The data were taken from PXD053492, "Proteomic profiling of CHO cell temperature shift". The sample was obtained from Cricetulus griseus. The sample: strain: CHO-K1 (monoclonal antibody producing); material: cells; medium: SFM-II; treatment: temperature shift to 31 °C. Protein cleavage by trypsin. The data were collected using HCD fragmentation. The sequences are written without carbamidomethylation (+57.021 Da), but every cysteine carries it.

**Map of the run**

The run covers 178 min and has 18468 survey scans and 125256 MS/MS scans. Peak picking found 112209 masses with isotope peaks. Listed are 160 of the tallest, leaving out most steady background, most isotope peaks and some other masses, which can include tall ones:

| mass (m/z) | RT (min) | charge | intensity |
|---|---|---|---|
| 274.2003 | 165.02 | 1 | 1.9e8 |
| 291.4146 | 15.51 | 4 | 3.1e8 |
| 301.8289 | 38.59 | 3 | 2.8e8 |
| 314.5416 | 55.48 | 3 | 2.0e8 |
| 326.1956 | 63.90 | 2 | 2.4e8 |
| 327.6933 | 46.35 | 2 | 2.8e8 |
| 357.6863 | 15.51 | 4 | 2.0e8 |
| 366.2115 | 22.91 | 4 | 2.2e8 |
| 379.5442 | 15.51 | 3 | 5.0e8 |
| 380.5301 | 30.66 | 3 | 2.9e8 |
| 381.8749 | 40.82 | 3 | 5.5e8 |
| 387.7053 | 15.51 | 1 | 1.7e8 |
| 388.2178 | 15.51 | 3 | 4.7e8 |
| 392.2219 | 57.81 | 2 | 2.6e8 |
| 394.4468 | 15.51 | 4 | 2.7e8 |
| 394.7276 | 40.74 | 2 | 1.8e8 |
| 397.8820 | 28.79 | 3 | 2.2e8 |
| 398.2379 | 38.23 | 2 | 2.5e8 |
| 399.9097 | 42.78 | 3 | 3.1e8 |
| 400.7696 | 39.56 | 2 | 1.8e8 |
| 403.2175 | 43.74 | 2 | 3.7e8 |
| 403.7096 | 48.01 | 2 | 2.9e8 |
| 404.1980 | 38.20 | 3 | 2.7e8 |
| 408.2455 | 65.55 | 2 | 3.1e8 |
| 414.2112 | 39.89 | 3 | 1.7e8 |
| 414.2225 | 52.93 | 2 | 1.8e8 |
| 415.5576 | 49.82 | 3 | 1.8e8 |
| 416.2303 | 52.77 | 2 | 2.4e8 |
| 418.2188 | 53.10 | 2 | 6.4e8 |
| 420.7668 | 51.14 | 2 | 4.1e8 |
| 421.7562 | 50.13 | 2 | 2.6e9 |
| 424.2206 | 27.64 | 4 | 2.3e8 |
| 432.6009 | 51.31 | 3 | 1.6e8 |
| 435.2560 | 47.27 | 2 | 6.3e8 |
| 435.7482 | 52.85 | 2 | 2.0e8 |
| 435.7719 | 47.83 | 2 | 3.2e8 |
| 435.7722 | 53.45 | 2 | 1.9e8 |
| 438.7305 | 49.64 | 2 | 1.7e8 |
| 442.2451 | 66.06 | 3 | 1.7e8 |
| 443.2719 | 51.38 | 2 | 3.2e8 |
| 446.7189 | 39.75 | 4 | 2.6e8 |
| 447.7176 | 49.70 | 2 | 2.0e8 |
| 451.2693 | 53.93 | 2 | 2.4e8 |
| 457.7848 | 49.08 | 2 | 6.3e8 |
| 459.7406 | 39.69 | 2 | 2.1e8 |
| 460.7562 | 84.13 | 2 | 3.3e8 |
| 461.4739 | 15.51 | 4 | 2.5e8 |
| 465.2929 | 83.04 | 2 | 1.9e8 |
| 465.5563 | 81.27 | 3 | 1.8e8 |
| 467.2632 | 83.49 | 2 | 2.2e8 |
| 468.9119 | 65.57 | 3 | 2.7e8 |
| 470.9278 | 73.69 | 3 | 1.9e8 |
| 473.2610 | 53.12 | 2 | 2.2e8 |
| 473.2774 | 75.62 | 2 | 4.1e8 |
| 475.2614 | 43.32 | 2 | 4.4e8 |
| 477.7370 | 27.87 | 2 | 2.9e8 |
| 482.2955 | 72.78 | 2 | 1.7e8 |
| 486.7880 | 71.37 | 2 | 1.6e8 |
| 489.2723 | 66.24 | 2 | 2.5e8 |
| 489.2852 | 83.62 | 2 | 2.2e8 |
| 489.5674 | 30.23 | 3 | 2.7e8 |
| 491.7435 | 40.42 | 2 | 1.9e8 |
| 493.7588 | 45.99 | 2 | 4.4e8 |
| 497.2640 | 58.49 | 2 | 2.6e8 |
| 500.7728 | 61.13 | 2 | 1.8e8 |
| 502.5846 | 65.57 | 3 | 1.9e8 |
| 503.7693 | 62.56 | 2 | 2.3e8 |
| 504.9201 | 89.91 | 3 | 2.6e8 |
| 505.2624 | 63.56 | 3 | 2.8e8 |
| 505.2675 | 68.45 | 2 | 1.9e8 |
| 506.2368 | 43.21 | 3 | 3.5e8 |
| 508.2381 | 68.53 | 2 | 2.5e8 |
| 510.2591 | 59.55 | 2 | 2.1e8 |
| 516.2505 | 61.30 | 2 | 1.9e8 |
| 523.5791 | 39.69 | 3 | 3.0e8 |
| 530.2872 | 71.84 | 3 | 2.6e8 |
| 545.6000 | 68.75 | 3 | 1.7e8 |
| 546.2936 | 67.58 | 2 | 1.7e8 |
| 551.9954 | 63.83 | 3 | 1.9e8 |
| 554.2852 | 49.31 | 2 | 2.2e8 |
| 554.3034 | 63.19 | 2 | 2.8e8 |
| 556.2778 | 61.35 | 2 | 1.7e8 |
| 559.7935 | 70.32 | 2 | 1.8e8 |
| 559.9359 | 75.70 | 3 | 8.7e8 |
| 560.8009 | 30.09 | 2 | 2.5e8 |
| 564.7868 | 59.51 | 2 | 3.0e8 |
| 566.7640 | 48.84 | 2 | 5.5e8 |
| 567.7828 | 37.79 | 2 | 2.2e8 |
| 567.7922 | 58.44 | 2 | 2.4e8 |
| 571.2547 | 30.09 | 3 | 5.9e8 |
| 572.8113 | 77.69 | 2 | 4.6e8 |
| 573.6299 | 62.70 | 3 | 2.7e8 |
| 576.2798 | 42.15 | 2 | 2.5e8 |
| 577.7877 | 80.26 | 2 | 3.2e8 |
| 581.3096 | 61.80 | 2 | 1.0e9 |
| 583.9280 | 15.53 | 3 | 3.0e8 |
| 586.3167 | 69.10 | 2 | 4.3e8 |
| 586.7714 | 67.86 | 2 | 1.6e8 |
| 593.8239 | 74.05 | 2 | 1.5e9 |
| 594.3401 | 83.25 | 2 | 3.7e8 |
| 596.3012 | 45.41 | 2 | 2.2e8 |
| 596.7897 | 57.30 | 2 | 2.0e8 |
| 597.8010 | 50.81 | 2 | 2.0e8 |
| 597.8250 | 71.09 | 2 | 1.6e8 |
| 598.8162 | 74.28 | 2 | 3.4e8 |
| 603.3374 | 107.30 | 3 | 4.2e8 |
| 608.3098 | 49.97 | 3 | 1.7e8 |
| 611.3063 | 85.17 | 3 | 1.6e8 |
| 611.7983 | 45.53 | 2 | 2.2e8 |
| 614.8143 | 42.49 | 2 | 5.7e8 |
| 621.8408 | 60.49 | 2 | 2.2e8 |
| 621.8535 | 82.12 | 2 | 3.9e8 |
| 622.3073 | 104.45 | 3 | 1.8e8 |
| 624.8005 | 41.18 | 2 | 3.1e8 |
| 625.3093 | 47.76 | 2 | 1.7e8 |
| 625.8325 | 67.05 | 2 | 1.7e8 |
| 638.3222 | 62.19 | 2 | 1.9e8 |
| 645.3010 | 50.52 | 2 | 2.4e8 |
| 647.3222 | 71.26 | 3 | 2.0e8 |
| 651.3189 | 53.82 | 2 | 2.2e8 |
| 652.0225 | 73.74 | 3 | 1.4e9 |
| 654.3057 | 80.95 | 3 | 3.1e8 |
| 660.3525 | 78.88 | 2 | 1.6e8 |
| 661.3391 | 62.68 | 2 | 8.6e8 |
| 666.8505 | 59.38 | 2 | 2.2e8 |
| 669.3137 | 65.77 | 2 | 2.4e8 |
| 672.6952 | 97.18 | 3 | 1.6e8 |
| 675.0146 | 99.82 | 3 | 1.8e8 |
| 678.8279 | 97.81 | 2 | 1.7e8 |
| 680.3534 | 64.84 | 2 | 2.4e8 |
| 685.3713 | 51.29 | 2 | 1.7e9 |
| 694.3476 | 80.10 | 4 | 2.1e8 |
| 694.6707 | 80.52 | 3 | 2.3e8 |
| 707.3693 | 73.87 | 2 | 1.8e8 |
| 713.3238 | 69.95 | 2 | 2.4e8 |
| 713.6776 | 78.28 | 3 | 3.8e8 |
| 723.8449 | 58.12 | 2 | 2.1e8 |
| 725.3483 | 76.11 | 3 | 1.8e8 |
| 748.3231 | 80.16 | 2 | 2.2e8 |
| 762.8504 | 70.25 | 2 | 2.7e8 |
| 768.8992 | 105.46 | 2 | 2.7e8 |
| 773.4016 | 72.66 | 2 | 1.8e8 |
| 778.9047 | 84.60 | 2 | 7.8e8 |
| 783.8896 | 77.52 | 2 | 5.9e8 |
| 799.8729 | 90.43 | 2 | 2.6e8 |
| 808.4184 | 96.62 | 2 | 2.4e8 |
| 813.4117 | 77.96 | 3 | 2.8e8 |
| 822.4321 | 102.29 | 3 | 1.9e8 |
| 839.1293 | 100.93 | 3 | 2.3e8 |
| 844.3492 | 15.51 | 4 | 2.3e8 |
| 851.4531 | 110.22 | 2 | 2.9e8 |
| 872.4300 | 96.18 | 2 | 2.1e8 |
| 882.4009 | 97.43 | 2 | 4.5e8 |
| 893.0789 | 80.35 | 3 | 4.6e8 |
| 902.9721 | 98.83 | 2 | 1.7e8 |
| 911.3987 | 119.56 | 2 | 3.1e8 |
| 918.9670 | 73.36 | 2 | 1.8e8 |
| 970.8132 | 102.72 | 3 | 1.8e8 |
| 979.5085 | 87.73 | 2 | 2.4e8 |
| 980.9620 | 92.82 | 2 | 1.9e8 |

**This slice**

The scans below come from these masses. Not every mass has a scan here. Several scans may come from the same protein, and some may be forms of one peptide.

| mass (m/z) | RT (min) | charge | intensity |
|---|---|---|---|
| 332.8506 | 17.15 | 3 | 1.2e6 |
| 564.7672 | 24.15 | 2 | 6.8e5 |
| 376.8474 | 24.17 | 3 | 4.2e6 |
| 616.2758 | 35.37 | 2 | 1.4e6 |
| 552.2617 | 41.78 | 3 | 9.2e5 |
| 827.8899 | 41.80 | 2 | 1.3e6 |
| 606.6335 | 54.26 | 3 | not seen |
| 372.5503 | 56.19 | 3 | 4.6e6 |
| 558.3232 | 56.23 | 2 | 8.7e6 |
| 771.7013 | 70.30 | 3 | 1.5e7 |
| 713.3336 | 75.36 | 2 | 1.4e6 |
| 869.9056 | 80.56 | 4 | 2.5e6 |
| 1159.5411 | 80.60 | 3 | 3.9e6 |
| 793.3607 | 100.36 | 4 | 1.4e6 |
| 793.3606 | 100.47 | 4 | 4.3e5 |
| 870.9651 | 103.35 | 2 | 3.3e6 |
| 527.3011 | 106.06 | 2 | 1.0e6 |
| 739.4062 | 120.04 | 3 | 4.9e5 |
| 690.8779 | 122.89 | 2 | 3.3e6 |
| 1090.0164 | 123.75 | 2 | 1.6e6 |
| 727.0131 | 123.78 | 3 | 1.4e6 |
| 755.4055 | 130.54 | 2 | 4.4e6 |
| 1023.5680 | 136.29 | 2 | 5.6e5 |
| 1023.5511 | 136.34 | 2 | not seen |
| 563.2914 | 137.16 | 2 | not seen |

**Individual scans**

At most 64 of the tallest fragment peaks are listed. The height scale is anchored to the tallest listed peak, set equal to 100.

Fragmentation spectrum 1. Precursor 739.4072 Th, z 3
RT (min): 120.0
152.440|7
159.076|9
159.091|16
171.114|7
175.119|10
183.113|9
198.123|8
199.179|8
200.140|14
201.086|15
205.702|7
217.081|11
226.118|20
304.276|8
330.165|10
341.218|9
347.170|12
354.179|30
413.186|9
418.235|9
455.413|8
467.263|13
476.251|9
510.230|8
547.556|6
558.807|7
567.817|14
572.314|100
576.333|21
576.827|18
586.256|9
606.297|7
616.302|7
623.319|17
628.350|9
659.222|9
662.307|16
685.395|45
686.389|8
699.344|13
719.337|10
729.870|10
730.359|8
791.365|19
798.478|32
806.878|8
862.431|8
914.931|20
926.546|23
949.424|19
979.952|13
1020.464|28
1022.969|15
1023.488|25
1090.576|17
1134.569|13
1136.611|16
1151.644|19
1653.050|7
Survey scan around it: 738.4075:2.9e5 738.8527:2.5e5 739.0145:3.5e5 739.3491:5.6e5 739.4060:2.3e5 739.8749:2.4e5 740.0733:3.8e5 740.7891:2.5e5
Assignments:
mz,ion
175.12,y1 +R
572.31,y5
685.40,y6 +L
798.48,y7 +I
926.55,y8 +Q
1151.64,y10 +PQ
576.33,y10^2+
347.17,b3 +FAQ
510.23,b4 +Y
623.32,b5 +L
567.82,y10-NH3^2+
606.30,b5-NH3
330.17,internal-ISE
354.18,internal-PQQ
467.26,internal-LPQQ
476.25,internal-AQYL
Match: FAQYLISELPQQILPTAQR
Est. probability: 99%
Protein: Zinc finger SWIM domain-containing protein 8 isoform X2 (Zswim8, A0A9J7J604)

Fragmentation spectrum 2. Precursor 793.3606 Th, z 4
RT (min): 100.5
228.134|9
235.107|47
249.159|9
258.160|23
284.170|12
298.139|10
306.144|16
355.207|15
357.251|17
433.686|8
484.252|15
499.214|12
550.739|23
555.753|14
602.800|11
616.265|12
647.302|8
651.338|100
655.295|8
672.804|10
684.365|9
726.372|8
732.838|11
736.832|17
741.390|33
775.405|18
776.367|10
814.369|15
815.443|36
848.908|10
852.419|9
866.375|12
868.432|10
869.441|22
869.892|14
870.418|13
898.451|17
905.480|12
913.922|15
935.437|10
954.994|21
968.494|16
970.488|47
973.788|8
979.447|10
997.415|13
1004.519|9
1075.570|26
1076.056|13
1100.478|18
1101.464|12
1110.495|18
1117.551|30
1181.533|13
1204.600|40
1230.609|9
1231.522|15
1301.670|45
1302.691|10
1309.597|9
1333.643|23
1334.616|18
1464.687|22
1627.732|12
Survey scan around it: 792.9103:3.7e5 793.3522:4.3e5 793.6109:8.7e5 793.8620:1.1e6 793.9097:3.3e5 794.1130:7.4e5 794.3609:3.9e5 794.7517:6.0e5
Assignments:
mz,ion
284.17,y2 +HK
355.21,y3 +A
484.25,y4 +E
684.37,y6 +SI
741.39,y7 +G
869.44,y8 +Q
970.49,y9 +T
1117.55,y10 +F
1204.60,y11 +S
602.80,y11^2+
1333.64,y12 +E
1464.69,y13 +M
732.84,y13^2+
1627.73,y14 +Y
814.37,y14^2+
913.92,y16^2+ +AQ
647.30,y17^3+ +L
979.45,y26^3+
235.11,b2 +AY
306.14,b3 +A
1100.48,b10
550.74,b10^2+
1231.52,b11 +M
616.27,b11^2+
672.80,b12^2+ +L
852.42,y8-NH3
869.89,y15-NH3^2+
Match: AYAANSHQEQMLAQYMESFTQGSIEAHK
Est. probability: 99%
Protein: Dipeptidyl peptidase 3 (H671_3g10129, A0A061IAX6)

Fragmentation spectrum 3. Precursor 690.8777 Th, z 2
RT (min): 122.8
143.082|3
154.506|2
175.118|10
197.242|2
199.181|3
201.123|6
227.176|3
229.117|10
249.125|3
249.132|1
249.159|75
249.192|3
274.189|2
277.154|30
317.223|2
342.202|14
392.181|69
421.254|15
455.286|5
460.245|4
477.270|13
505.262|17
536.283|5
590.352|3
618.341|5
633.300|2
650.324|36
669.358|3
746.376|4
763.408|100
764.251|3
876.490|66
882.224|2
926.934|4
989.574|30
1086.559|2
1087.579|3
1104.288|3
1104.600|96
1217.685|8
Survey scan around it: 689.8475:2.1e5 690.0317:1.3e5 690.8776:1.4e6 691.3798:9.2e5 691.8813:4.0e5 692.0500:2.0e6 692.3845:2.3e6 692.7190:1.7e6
Assignments:
mz,ion
175.12,y1 +R
274.19,y2 +V
421.25,y3 +F
536.28,y4 +D
650.32,y5 +N
763.41,y6 +L
876.49,y7 +I
989.57,y8 +L
1104.60,y9 +D
1217.69,y10 +L
277.15,b2 +YL
392.18,b3 +D
505.26,b4 +L
618.34,b5 +I
633.30,y5-NH3
746.38,y6-NH3
1087.58,y9-NH3
249.16,a2
477.27,a4
590.35,a5
199.18,internal-LI-CO
201.12,internal-LD-CO
227.18,internal-LI
229.12,internal-LD
342.20,internal-LDL
455.29,internal-LDLI
Match: YLDLILNDFVR
Est. probability: 99%
Protein: Lysine--tRNA ligase (KARS1, P37879)

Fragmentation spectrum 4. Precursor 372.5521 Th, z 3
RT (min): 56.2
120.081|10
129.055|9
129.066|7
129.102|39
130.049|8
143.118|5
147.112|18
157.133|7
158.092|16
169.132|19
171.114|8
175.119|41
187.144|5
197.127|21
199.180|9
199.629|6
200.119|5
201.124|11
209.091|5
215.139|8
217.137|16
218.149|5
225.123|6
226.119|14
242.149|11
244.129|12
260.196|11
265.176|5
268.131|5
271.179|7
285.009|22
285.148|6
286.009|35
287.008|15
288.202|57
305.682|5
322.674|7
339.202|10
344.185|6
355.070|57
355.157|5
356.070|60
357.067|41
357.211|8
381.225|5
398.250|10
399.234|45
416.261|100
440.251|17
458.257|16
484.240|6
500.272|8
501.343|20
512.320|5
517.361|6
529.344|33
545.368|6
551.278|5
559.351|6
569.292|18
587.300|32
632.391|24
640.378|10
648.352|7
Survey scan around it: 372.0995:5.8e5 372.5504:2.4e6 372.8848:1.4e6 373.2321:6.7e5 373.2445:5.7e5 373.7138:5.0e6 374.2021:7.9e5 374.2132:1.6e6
Assignments:
mz,ion
175.12,y1 +R
288.20,y2 +L
416.26,y3 +Q
529.34,y4 +L
265.18,y4^2+
244.13,b2 +DK
357.21,b3 +L
458.26,b4 +T
587.30,b5 +E
158.09,y1-NH3
271.18,y2-NH3
398.25,y3-H2O
399.23,y3-NH3
200.12,y3-NH3^2+
512.32,y4-NH3
640.38,y5-H2O
226.12,b2-H2O
339.20,b3-H2O
440.25,b4-H2O
569.29,b5-H2O
285.15,b5-H2O^2+
187.14,internal-LT-CO
197.13,internal-LT-H2O
215.14,internal-LT
242.15,internal-LQ
Match: DKLTELQLR
Est. probability: 99%
Protein: Transmembrane emp24 domain-containing protein 4 (Tmed4, G3HMB2)

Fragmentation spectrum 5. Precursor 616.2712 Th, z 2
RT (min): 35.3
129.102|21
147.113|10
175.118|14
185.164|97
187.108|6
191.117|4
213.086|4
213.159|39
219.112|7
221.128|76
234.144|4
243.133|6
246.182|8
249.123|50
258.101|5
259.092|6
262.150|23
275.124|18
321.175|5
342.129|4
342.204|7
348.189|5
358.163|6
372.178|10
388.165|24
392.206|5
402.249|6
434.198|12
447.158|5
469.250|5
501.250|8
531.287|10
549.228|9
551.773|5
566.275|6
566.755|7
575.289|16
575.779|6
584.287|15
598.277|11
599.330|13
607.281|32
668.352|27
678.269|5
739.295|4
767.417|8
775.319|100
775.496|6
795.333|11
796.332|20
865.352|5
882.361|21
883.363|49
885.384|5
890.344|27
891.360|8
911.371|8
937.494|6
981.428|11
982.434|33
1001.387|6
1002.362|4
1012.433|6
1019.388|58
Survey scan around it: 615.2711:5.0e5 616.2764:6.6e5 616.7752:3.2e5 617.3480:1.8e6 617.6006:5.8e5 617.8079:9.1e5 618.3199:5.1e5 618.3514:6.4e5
Assignments:
mz,ion
175.12,y1 +R
262.15,y2 +S
434.20,y4 +GD
549.23,y5 +D
678.27,y6 +E
775.32,y7 +P
388.17,y7^2+
890.34,y8 +D
1019.39,y9 +E
213.16,b2 +VI
342.20,b3 +E
1001.39,y9-H2O
1002.36,y9-NH3
185.16,a2
213.09,internal-DP
243.13,internal-IE
342.13,internal-EDP
358.16,internal-IED
Match: VIEDPEDGDSR
Est. probability: 99%
Protein: tRNA (guanine(37)-N1)-methyltransferase (Trmt5, A0A8C2QKM2)
Likely co-fragmented peptide: TFVSGACDASSK, charge 2, m/z 615.27; its peaks: y1 147.11, y2 234.14, b2 249.12, y3 321.18, b3 348.19, y8 795.33, y9 882.36, y10 981.43

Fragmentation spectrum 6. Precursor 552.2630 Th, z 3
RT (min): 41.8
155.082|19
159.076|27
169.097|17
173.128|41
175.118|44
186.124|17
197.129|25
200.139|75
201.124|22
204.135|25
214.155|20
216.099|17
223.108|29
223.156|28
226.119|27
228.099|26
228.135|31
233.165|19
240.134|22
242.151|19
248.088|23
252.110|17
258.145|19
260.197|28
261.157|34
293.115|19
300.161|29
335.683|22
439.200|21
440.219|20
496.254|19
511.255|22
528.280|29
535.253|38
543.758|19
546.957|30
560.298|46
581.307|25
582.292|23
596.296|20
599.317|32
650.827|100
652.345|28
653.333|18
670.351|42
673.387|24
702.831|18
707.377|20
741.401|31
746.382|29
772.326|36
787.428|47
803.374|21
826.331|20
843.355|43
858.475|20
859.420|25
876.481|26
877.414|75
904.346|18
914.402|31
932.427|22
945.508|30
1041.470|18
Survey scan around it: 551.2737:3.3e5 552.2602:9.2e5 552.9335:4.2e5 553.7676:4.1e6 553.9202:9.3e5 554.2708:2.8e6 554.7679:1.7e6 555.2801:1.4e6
Assignments:
mz,ion
248.09,y2 +DN
772.33,y7
843.36,y8 +A
914.40,y9 +A
242.15,b2 +QL
528.28,b5 +SQA
599.32,b6 +A
670.35,b7 +A
826.33,y8-NH3
440.22,b4-NH3
511.26,b5-NH3
581.31,b6-H2O
582.29,b6-NH3
652.35,b7-H2O
653.33,b7-NH3
214.16,a2
Match: QLSQAAAAAATNHTADN
Est. probability: 99%
Protein: Lysine--tRNA ligase (KARS1, P37879)

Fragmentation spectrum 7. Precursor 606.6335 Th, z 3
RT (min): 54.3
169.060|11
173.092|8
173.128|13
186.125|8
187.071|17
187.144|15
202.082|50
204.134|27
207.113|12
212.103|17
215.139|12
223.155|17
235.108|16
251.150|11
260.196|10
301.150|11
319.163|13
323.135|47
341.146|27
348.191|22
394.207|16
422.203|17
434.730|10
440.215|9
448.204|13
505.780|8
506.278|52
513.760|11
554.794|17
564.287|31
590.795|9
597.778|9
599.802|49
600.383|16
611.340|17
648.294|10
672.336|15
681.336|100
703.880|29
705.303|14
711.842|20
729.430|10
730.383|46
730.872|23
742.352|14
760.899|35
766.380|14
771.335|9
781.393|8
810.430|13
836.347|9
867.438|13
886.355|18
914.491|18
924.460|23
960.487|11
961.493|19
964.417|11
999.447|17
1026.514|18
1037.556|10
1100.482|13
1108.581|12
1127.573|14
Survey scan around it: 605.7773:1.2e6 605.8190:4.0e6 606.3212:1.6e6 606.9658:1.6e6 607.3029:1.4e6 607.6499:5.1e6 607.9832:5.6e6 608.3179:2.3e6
Assignments:
mz,ion
600.38,y5
729.43,y6 +E
711.84,y12^2+
212.10,b2 +NP
Match: NPALTGENYEEPSLKR
Est. probability: 90%
Protein: tRNA (guanine(37)-N1)-methyltransferase (Trmt5, A0A8C2QKM2)

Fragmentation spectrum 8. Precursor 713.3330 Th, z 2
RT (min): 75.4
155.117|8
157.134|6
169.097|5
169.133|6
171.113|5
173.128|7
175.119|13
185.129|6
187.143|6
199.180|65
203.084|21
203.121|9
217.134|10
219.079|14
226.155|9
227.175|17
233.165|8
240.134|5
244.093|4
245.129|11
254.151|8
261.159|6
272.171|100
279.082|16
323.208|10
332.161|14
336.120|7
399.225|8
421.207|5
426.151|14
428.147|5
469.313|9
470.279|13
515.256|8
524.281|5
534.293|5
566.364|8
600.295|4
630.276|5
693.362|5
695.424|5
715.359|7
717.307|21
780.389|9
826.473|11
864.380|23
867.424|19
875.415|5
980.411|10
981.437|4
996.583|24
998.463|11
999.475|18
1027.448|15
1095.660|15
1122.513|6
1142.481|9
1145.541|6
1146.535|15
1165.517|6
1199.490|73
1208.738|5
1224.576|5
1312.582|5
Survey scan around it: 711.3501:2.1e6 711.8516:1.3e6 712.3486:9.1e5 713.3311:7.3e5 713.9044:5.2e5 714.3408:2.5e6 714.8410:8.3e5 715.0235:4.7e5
Assignments:
mz,ion
175.12,y1 +R
272.17,y2 +P
515.26,y4 +QD
630.28,y5 +D
717.31,y6 +S
864.38,y7 +F
1027.45,y8 +Y
1142.48,y9 +D
1199.49,y10 +G
1312.58,y11 +I
227.18,b2 +II
399.23,b4 +GD
199.18,a2
171.11,internal-IG
244.09,internal-DQ
336.12,internal-GDY
Match: IIGDYFSDQDPR
Est. probability: 99%
Protein: Integrator complex subunit 4 (A0A8C2MEJ2)
Likely co-fragmented peptide: M[Oxidation]MFMSSATAFQR, charge 2, m/z 712.31; its peaks: b2 279.08, b3 426.15, y6 693.36, y8 867.42, y9 998.46, y10 1145.54

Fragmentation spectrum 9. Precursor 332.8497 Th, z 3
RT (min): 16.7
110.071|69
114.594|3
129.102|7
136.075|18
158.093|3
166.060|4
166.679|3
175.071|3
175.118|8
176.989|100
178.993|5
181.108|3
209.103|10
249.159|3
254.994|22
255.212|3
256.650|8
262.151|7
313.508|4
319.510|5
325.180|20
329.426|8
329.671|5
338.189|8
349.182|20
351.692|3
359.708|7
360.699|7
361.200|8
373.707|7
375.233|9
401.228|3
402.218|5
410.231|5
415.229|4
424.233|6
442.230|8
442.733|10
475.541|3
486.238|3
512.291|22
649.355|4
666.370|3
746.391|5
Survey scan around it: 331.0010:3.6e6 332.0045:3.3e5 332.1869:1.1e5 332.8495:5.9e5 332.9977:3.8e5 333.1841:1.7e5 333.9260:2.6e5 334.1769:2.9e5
Assignments:
mz,ion
175.12,y1 +R
262.15,y2 +S
375.23,y3 +L
512.29,y4 +H
256.65,y4^2+
649.36,y5 +H
325.18,y5^2+
360.70,y6^2+ +A
442.23,y7^2+ +Y
158.09,y1-NH3
351.69,y6-H2O^2+
249.16,a2
181.11,internal-AH-CO
209.10,internal-AH
110.07,imm(H)
136.08,imm(Y)
Match: LYAHHLSR
Est. probability: 99%
Protein: Dipeptidyl peptidase 3 (H671_3g10129, A0A061IAX6)

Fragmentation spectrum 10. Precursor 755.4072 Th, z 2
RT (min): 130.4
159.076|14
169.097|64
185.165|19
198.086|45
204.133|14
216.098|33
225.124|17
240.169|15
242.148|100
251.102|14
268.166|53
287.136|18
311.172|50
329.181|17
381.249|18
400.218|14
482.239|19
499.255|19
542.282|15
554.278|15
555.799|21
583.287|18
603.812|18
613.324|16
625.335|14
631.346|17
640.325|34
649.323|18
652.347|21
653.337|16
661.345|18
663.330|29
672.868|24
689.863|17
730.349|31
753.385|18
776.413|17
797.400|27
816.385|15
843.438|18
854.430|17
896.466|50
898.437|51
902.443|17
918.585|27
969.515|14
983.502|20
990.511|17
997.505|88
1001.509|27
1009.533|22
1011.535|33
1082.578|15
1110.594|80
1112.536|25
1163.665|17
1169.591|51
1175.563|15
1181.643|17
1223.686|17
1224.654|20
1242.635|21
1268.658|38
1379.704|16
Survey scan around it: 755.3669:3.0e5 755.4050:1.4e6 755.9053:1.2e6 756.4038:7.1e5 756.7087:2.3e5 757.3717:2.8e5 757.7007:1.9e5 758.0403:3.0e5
Assignments: no assignments
Match: none found

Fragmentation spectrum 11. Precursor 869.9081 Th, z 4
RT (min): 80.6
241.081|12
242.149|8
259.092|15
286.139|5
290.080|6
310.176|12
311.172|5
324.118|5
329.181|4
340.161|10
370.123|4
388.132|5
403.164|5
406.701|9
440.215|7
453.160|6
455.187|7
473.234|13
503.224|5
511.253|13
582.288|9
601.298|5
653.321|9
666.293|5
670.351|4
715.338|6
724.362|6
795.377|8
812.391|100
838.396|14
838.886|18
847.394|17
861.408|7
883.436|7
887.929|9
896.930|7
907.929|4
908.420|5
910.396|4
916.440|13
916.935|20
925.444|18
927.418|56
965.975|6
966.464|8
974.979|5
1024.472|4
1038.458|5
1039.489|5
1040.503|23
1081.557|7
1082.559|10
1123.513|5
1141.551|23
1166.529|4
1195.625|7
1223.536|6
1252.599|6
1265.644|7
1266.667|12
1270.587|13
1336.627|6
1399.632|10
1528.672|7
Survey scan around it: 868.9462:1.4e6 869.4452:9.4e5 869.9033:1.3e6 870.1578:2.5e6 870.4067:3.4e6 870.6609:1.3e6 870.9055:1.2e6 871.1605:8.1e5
Assignments:
mz,ion
310.18,y2 +YK
473.23,y3 +Y
601.30,y4 +Q
715.34,y5 +N
812.39,y6 +P
406.70,y6^2+
927.42,y7 +D
1040.50,y8 +L
1141.55,y9 +T
1270.59,y10 +E
1399.63,y11 +E
1528.67,y12 +E
242.15,b2 +QL
329.18,b3 +S
670.35,b7
847.39,b18^2+
896.93,b19^2+ +V
925.44,b20^2+ +G
974.98,b21^2+ +V
1039.49,b22^2+ +E
910.40,y7-NH3
311.17,b3-H2O
440.22,b4-NH3
511.25,b5-NH3
582.29,b6-NH3
653.32,b7-NH3
724.36,b8-NH3
838.40,b18-H2O^2+
838.89,b18-NH3^2+
887.93,b19-H2O^2+
916.44,b20-H2O^2+
916.94,b20-NH3^2+
965.98,b21-H2O^2+
966.46,b21-NH3^2+
241.08,internal-EE-H2O
259.09,internal-EE
286.14,internal-GVE
340.16,internal-PNQ
370.12,internal-EEE-H2O
388.13,internal-EEE
455.19,internal-DPNQ
503.22,internal-PNQY
Match: QLSQAAAAAATNHTADNGVGVEEETLDPNQYYK
Est. probability: 99%
Protein: Lysine--tRNA ligase (KARS1, P37879)

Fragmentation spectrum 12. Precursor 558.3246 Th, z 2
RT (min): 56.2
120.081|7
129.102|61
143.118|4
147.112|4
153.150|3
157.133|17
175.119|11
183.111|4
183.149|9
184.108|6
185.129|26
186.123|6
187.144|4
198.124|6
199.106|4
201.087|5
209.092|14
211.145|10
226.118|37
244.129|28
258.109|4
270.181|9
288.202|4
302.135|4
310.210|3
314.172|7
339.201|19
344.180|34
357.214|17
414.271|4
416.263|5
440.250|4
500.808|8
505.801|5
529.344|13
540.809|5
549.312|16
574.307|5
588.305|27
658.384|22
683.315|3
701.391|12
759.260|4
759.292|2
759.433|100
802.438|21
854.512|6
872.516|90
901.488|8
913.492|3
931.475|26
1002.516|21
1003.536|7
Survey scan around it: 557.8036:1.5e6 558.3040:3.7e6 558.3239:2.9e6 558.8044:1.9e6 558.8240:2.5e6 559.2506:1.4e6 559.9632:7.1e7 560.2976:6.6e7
The same neutral mass as scan 4, in a different charge state and at about the same time. The peaks in common include that scan's b2, b3, y1, y2, y3 and y4.
Assignments:
mz,ion
175.12,y1 +R
288.20,y2 +L
416.26,y3 +Q
529.34,y4 +L
658.38,y5 +E
759.43,y6 +T
872.52,y7 +L
500.81,y8^2+ +K
244.13,b2 +DK
357.21,b3 +L
854.51,y7-H2O
226.12,b2-H2O
339.20,b3-H2O
440.25,b4-H2O
549.31,parent-H2O^2+
344.18,internal-LTE
Match: DKLTELQLR
Est. probability: 99%
Protein: Transmembrane emp24 domain-containing protein 4 (Tmed4, G3HMB2)
Likely co-fragmented peptide: IAETLGNIER, charge 2, m/z 558.30; its peaks: b2 185.13, b3 314.17, y5 588.31, y6 701.39, y7 802.44, y9 1002.52

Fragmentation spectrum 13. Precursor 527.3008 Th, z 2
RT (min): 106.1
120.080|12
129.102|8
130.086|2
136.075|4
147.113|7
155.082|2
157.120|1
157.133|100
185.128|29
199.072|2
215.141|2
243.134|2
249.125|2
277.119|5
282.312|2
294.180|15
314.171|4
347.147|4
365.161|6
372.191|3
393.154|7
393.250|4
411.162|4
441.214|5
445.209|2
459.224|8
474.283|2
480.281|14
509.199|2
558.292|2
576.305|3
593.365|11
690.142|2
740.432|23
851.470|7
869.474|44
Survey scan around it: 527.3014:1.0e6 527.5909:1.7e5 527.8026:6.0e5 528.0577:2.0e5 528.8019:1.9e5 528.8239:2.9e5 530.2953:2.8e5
Assignments:
mz,ion
147.11,y1 +K
294.18,y2 +F
393.25,y3 +V
480.28,y4 +S
593.37,y5 +L
740.43,y6 +F
869.47,y7 +E
185.13,b2 +AI
314.17,b3 +E
129.10,y1-H2O
130.09,y1-NH3
851.47,y7-H2O
157.13,a2
215.14,internal-IE-CO
243.13,internal-IE
249.13,internal-EF-CO
277.12,internal-EF
120.08,imm(F)
Match: AIEFLSVFK
Est. probability: 99%
Protein: tRNA (guanine(37)-N1)-methyltransferase (Trmt5, A0A8C2QKM2)

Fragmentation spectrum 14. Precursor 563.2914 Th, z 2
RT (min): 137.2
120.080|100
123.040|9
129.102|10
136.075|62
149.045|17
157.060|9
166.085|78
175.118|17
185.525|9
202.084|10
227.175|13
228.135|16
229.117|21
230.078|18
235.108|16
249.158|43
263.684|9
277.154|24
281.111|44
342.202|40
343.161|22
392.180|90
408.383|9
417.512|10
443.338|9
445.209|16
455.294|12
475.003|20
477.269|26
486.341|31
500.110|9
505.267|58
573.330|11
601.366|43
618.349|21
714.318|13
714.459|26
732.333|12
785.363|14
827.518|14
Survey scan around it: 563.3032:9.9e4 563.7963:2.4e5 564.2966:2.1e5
Relative to scan 3, the neutral mass is about 255.17 Da lighter. Recurring here: scan 3's b2, b3, b4 and b5. Moved by the same mass: scan 3's y3 to 166.09 (y1 here), y4 to 281.11 (y2 here).
Assignments:
mz,ion
166.09,y1 +F
281.11,y2 +D
277.15,b2 +YL
392.18,b3 +D
505.27,b4 +L
618.35,b5 +I
249.16,a2
477.27,a4
227.18,internal-LI
228.14,internal-LN
229.12,internal-LD
230.08,internal-ND
342.20,internal-LDL
343.16,internal-LND
120.08,imm(F)
136.08,imm(Y)
Match: YLDLILNDF
Est. probability: 99%
Protein: Lysine--tRNA ligase (KARS1, P37879)

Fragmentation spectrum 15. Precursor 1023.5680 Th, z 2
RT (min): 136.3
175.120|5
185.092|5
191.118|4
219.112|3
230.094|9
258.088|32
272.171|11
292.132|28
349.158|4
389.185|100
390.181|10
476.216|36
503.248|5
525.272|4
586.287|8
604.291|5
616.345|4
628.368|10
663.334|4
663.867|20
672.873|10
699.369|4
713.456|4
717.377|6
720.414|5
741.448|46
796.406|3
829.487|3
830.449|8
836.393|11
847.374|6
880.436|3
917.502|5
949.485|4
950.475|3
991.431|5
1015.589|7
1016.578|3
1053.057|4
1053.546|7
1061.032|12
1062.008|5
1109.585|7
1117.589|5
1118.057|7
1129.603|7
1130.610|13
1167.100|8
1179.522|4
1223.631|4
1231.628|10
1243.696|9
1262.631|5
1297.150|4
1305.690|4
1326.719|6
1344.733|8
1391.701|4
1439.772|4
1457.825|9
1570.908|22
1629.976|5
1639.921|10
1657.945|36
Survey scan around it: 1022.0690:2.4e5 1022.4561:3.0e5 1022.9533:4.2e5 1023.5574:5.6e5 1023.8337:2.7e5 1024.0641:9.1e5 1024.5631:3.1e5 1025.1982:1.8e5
Assignments:
mz,ion
292.13,y2 +CL
389.19,y3 +P
476.22,y4 +S
1305.69,y11
628.37,b6
741.45,b7 +I
1130.61,b10 +PYE
1243.70,b11 +I
1344.73,b12 +T
672.87,b12^2+
1457.83,b13 +L
1570.91,b14 +L
1657.95,b15 +S
1326.72,b12-H2O
663.87,b12-H2O^2+
720.41,b13-H2O^2+
1639.92,b15-H2O
713.46,a7
185.09,internal-SP
230.09,internal-PC-CO
258.09,internal-PC
503.25,internal-IPYE
717.38,internal-PYEITL
Match: KGELSIIPYEITLLSPCL
Est. probability: 90%
Protein: Lysine--tRNA ligase (KARS1, P37879)

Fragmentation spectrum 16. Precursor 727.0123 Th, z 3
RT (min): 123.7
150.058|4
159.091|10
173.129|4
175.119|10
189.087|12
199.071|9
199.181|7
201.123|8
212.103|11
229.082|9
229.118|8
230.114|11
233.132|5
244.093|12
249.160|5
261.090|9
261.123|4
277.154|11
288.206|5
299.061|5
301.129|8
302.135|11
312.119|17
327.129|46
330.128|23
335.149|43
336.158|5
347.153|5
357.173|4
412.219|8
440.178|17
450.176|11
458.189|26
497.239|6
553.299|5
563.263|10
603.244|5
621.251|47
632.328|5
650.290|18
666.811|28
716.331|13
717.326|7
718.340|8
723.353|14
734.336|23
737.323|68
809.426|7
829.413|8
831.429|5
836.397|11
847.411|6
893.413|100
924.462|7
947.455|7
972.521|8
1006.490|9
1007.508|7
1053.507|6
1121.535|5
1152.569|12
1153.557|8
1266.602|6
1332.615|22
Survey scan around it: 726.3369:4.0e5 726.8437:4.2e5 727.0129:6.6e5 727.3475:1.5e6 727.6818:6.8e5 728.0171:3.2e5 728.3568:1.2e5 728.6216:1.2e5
Assignments:
mz,ion
175.12,y1 +R
335.15,y2 +C
450.18,y3 +D
563.26,y4 +L
650.29,y5 +S
737.32,y6 +S
836.40,y7 +V
893.41,y8 +G
1006.49,y9 +I
1121.54,y10 +D
1332.62,y12 +PN
666.81,y12^2+
723.35,y13^2+ +L
229.08,b2 +[Acetyl]-AD
330.13,b3 +T
458.19,b4 +Q
621.25,b5 +Y
734.34,b6 +I
847.41,b7 +L
312.12,b3-H2O
440.18,b4-H2O
603.24,b5-H2O
716.33,b6-H2O
829.41,b7-H2O
302.14,a3
173.13,internal-SL-CO
201.12,internal-SL
212.10,internal-PN
229.12,internal-DI
230.11,internal-TQ
249.16,internal-YI-CO
277.15,internal-YI
327.13,internal-PND
Match: [Acetyl]-ADTQYILPNDIGVSSLDCR
Est. probability: 99%
Protein: Dipeptidyl peptidase 3 (H671_3g10129, A0A061IAX6)

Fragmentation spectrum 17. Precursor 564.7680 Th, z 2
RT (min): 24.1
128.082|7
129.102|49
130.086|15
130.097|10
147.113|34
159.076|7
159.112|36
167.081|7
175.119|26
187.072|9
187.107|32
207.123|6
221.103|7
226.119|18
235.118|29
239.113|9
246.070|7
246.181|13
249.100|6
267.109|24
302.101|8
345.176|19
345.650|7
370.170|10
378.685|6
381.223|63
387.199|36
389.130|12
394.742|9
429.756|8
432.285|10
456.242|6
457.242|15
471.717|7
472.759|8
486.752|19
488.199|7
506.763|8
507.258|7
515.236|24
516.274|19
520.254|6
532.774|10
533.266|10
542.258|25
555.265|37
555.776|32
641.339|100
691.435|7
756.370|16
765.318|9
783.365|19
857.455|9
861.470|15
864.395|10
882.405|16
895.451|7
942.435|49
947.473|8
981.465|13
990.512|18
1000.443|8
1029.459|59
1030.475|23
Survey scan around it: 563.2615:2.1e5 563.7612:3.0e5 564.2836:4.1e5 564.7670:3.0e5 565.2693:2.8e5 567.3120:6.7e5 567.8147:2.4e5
Assignments:
mz,ion
147.11,y1 +K
381.22,y3 +PH
641.34,y5 +PY
756.37,y6 +D
378.69,y6^2+
942.44,y8 +GE
471.72,y8^2+
1029.46,y9 +S
515.24,y9^2+
187.11,b2 +VS
488.20,b5 +GED
129.10,y1-H2O
130.09,y1-NH3
370.17,y6-NH3^2+
226.12,b3-H2O
159.11,a2
159.08,internal-GE-CO
187.07,internal-GE
207.12,internal-PH-CO
235.12,internal-PH
389.13,internal-SGED
Match: VSGEDPYPHK
Est. probability: 99%
Protein: Lysine--tRNA ligase (KARS1, P37879)

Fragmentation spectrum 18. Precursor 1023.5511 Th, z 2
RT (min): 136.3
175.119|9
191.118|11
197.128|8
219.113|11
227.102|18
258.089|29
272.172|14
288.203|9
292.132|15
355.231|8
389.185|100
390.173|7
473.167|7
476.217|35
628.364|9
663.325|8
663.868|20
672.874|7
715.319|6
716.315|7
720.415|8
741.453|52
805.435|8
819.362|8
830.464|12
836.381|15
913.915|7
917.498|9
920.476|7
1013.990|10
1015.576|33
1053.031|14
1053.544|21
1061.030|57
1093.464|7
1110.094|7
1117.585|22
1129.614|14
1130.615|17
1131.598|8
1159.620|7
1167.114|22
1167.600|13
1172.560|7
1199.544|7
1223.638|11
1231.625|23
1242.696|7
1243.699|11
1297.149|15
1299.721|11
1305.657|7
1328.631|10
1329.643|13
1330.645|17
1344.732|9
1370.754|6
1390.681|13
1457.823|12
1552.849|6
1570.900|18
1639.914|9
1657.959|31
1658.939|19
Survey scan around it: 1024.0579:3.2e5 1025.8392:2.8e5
The same precursor as scan 15 and at about the same time. Shared peaks include scan 15's b12, b12^2+, b13, b14, b15, y2, y3 and y4.
Assignments:
mz,ion
292.13,y2 +CL
389.19,y3 +P
476.22,y4 +S
1305.66,y11
628.36,b6
741.45,b7 +I
1130.62,b10 +PYE
1243.70,b11 +I
1344.73,b12 +T
672.87,b12^2+
1457.82,b13 +L
1570.90,b14 +L
1657.96,b15 +S
663.87,b12-H2O^2+
720.42,b13-H2O^2+
1639.91,b15-H2O
Match: KGELSIIPYEITLLSPCL
Est. probability: 90%
Protein: Lysine--tRNA ligase (KARS1, P37879)

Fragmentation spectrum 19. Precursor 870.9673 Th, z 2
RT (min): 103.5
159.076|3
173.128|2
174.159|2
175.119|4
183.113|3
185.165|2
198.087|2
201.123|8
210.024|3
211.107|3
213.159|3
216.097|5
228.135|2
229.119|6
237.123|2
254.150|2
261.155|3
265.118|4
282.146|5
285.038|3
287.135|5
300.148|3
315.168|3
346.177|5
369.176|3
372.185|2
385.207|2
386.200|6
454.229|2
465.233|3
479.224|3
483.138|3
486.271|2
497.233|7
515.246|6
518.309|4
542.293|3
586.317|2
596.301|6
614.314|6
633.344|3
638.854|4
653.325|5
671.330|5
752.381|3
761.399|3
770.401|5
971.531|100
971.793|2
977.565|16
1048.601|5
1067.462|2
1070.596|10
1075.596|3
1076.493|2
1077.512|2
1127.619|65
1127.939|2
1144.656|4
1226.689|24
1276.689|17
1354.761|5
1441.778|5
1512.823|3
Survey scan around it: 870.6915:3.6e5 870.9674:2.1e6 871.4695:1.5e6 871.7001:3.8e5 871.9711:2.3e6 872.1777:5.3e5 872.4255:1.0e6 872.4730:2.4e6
Assignments:
mz,ion
175.12,y1 +R
518.31,y4 +LMV
633.34,y5 +D
761.40,y6 +Q
971.53,y8 +PL
486.27,y8^2+
1070.60,y9 +V
1127.62,y10 +G
1226.69,y11 +V
1354.76,y12 +Q
1441.78,y13 +S
1512.82,y14 +A
229.12,b2 +EV
515.25,b5 +ASQ
614.31,b6 +V
671.33,b7 +G
770.40,b8 +V
211.11,b2-H2O
282.15,b3-H2O
369.18,b4-H2O
497.23,b5-H2O
596.30,b6-H2O
653.33,b7-H2O
752.38,b8-H2O
201.12,a2
586.32,a6
159.08,internal-AS
198.09,internal-SQ-H2O
216.10,internal-SQ
228.14,internal-QV
254.15,internal-GVP
287.14,internal-ASQ
315.17,internal-SQV
372.19,internal-SQVG
386.20,internal-VASQ
454.23,internal-PLQD
Match: EVASQVGVPLQDLMVR
Est. probability: 99%
Protein: Aspartyl aminopeptidase (Dnpep, A0A9J7F7L7)
Likely co-fragmented peptide: VTYTPMAPGSYLISIK, charge 2, m/z 870.96; its peaks: b4 465.23, y9 977.57, y10 1048.60, y12 1276.69

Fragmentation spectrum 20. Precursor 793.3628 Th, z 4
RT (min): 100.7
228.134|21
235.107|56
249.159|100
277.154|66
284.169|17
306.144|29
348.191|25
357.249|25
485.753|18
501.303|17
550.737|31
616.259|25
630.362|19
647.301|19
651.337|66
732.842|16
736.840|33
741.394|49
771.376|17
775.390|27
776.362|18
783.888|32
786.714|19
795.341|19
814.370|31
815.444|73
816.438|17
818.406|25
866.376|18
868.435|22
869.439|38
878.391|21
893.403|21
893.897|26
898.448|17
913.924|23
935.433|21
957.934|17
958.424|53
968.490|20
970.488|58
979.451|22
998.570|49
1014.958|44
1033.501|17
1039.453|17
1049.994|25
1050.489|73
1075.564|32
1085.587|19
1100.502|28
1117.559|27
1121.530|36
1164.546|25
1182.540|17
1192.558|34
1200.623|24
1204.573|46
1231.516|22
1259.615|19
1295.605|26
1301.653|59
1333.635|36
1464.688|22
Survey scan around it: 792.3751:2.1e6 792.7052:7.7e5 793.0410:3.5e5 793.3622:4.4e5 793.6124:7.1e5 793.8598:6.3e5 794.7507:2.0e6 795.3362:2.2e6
The same precursor as scan 2 and at about the same time. Recurring here: that scan's y11, y12, y13, y13^2+, y14^2+, y16^2+, y17^3+ and y26^3+.
Assignments:
mz,ion
284.17,y2 +HK
741.39,y7
869.44,y8 +Q
970.49,y9 +T
485.75,y9^2+
1117.56,y10 +F
1204.57,y11 +S
1333.64,y12 +E
1464.69,y13 +M
732.84,y13^2+
814.37,y14^2+ +Y
878.39,y15^2+ +Q
913.92,y16^2+ +A
647.30,y17^3+ +L
1164.55,y20^2+ +EQM
979.45,y26^3+
235.11,b2 +AY
306.14,b3 +A
550.74,b10^2+
1231.52,b11 +M
616.26,b11^2+
Match: AYAANSHQEQMLAQYMESFTQGSIEAHK
Est. probability: 99%
Protein: Dipeptidyl peptidase 3 (H671_3g10129, A0A061IAX6)

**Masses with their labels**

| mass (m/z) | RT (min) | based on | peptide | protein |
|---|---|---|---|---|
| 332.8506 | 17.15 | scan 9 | LYAHHLSR | Dipeptidyl peptidase 3 (A0A061IAX6) |
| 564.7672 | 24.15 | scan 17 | VSGEDPYPHK | KARS1 |
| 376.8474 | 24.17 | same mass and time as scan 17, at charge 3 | VSGEDPYPHK | KARS1 |
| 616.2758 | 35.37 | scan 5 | VIEDPEDGDSR | Trmt5 |
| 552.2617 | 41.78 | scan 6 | QLSQAAAAAATNHTADN | KARS1 |
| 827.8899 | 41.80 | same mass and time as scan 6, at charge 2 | QLSQAAAAAATNHTADN | KARS1 |
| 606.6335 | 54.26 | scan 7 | NPALTGENYEEPSLKR | Trmt5 |
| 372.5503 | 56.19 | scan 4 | DKLTELQLR | Tmed4 |
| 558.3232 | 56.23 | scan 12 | DKLTELQLR | Tmed4 |
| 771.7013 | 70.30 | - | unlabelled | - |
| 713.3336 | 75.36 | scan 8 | IIGDYFSDQDPR | Integrator complex subunit 4 (A0A8C2MEJ2) |
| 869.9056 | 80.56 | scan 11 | QLSQAAAAAATNHTADNGVGVEEETLDPNQYYK | KARS1 |
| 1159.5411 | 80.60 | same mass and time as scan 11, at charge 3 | QLSQAAAAAATNHTADNGVGVEEETLDPNQYYK | KARS1 |
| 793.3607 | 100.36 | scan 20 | AYAANSHQEQMLAQYMESFTQGSIEAHK | Dipeptidyl peptidase 3 (A0A061IAX6) |
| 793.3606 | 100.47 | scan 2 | AYAANSHQEQMLAQYMESFTQGSIEAHK | Dipeptidyl peptidase 3 (A0A061IAX6) |
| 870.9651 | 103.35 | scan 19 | EVASQVGVPLQDLMVR | Dnpep |
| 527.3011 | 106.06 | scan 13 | AIEFLSVFK | Trmt5 |
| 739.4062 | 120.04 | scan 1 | FAQYLISELPQQILPTAQR | Zswim8 |
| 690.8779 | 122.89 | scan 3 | YLDLILNDFVR | KARS1 |
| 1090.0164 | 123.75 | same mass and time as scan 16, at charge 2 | [Acetyl]-ADTQYILPNDIGVSSLDCR | Dipeptidyl peptidase 3 (A0A061IAX6) |
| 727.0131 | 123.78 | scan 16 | [Acetyl]-ADTQYILPNDIGVSSLDCR | Dipeptidyl peptidase 3 (A0A061IAX6) |
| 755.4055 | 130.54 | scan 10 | unlabelled | - |
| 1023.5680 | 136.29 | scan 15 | KGELSIIPYEITLLSPCL | KARS1 |
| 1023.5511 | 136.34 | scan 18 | KGELSIIPYEITLLSPCL | KARS1 |
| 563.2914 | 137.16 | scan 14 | YLDLILNDF | KARS1 |

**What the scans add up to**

- Scans 2, 9, 16 and 20: 3 peptides of Dipeptidyl peptidase 3 (H671_3g10129, A0A061IAX6). These scans cover residues 27-45, 57-64 and 292-319 of its 763 residues.
- Scans 3, 6, 11, 14, 15, 17 and 18: 6 peptides of Lysine--tRNA ligase (KARS1, P37879). These scans cover residues 46-78, 89-98, 193-210 and 231-241 of its 597 residues.
- Scans 5, 7 and 13: 3 peptides of tRNA (guanine(37)-N1)-methyltransferase (Trmt5, A0A8C2QKM2). These scans cover residues 124-134, 390-398 and 474-489 of its 505 residues.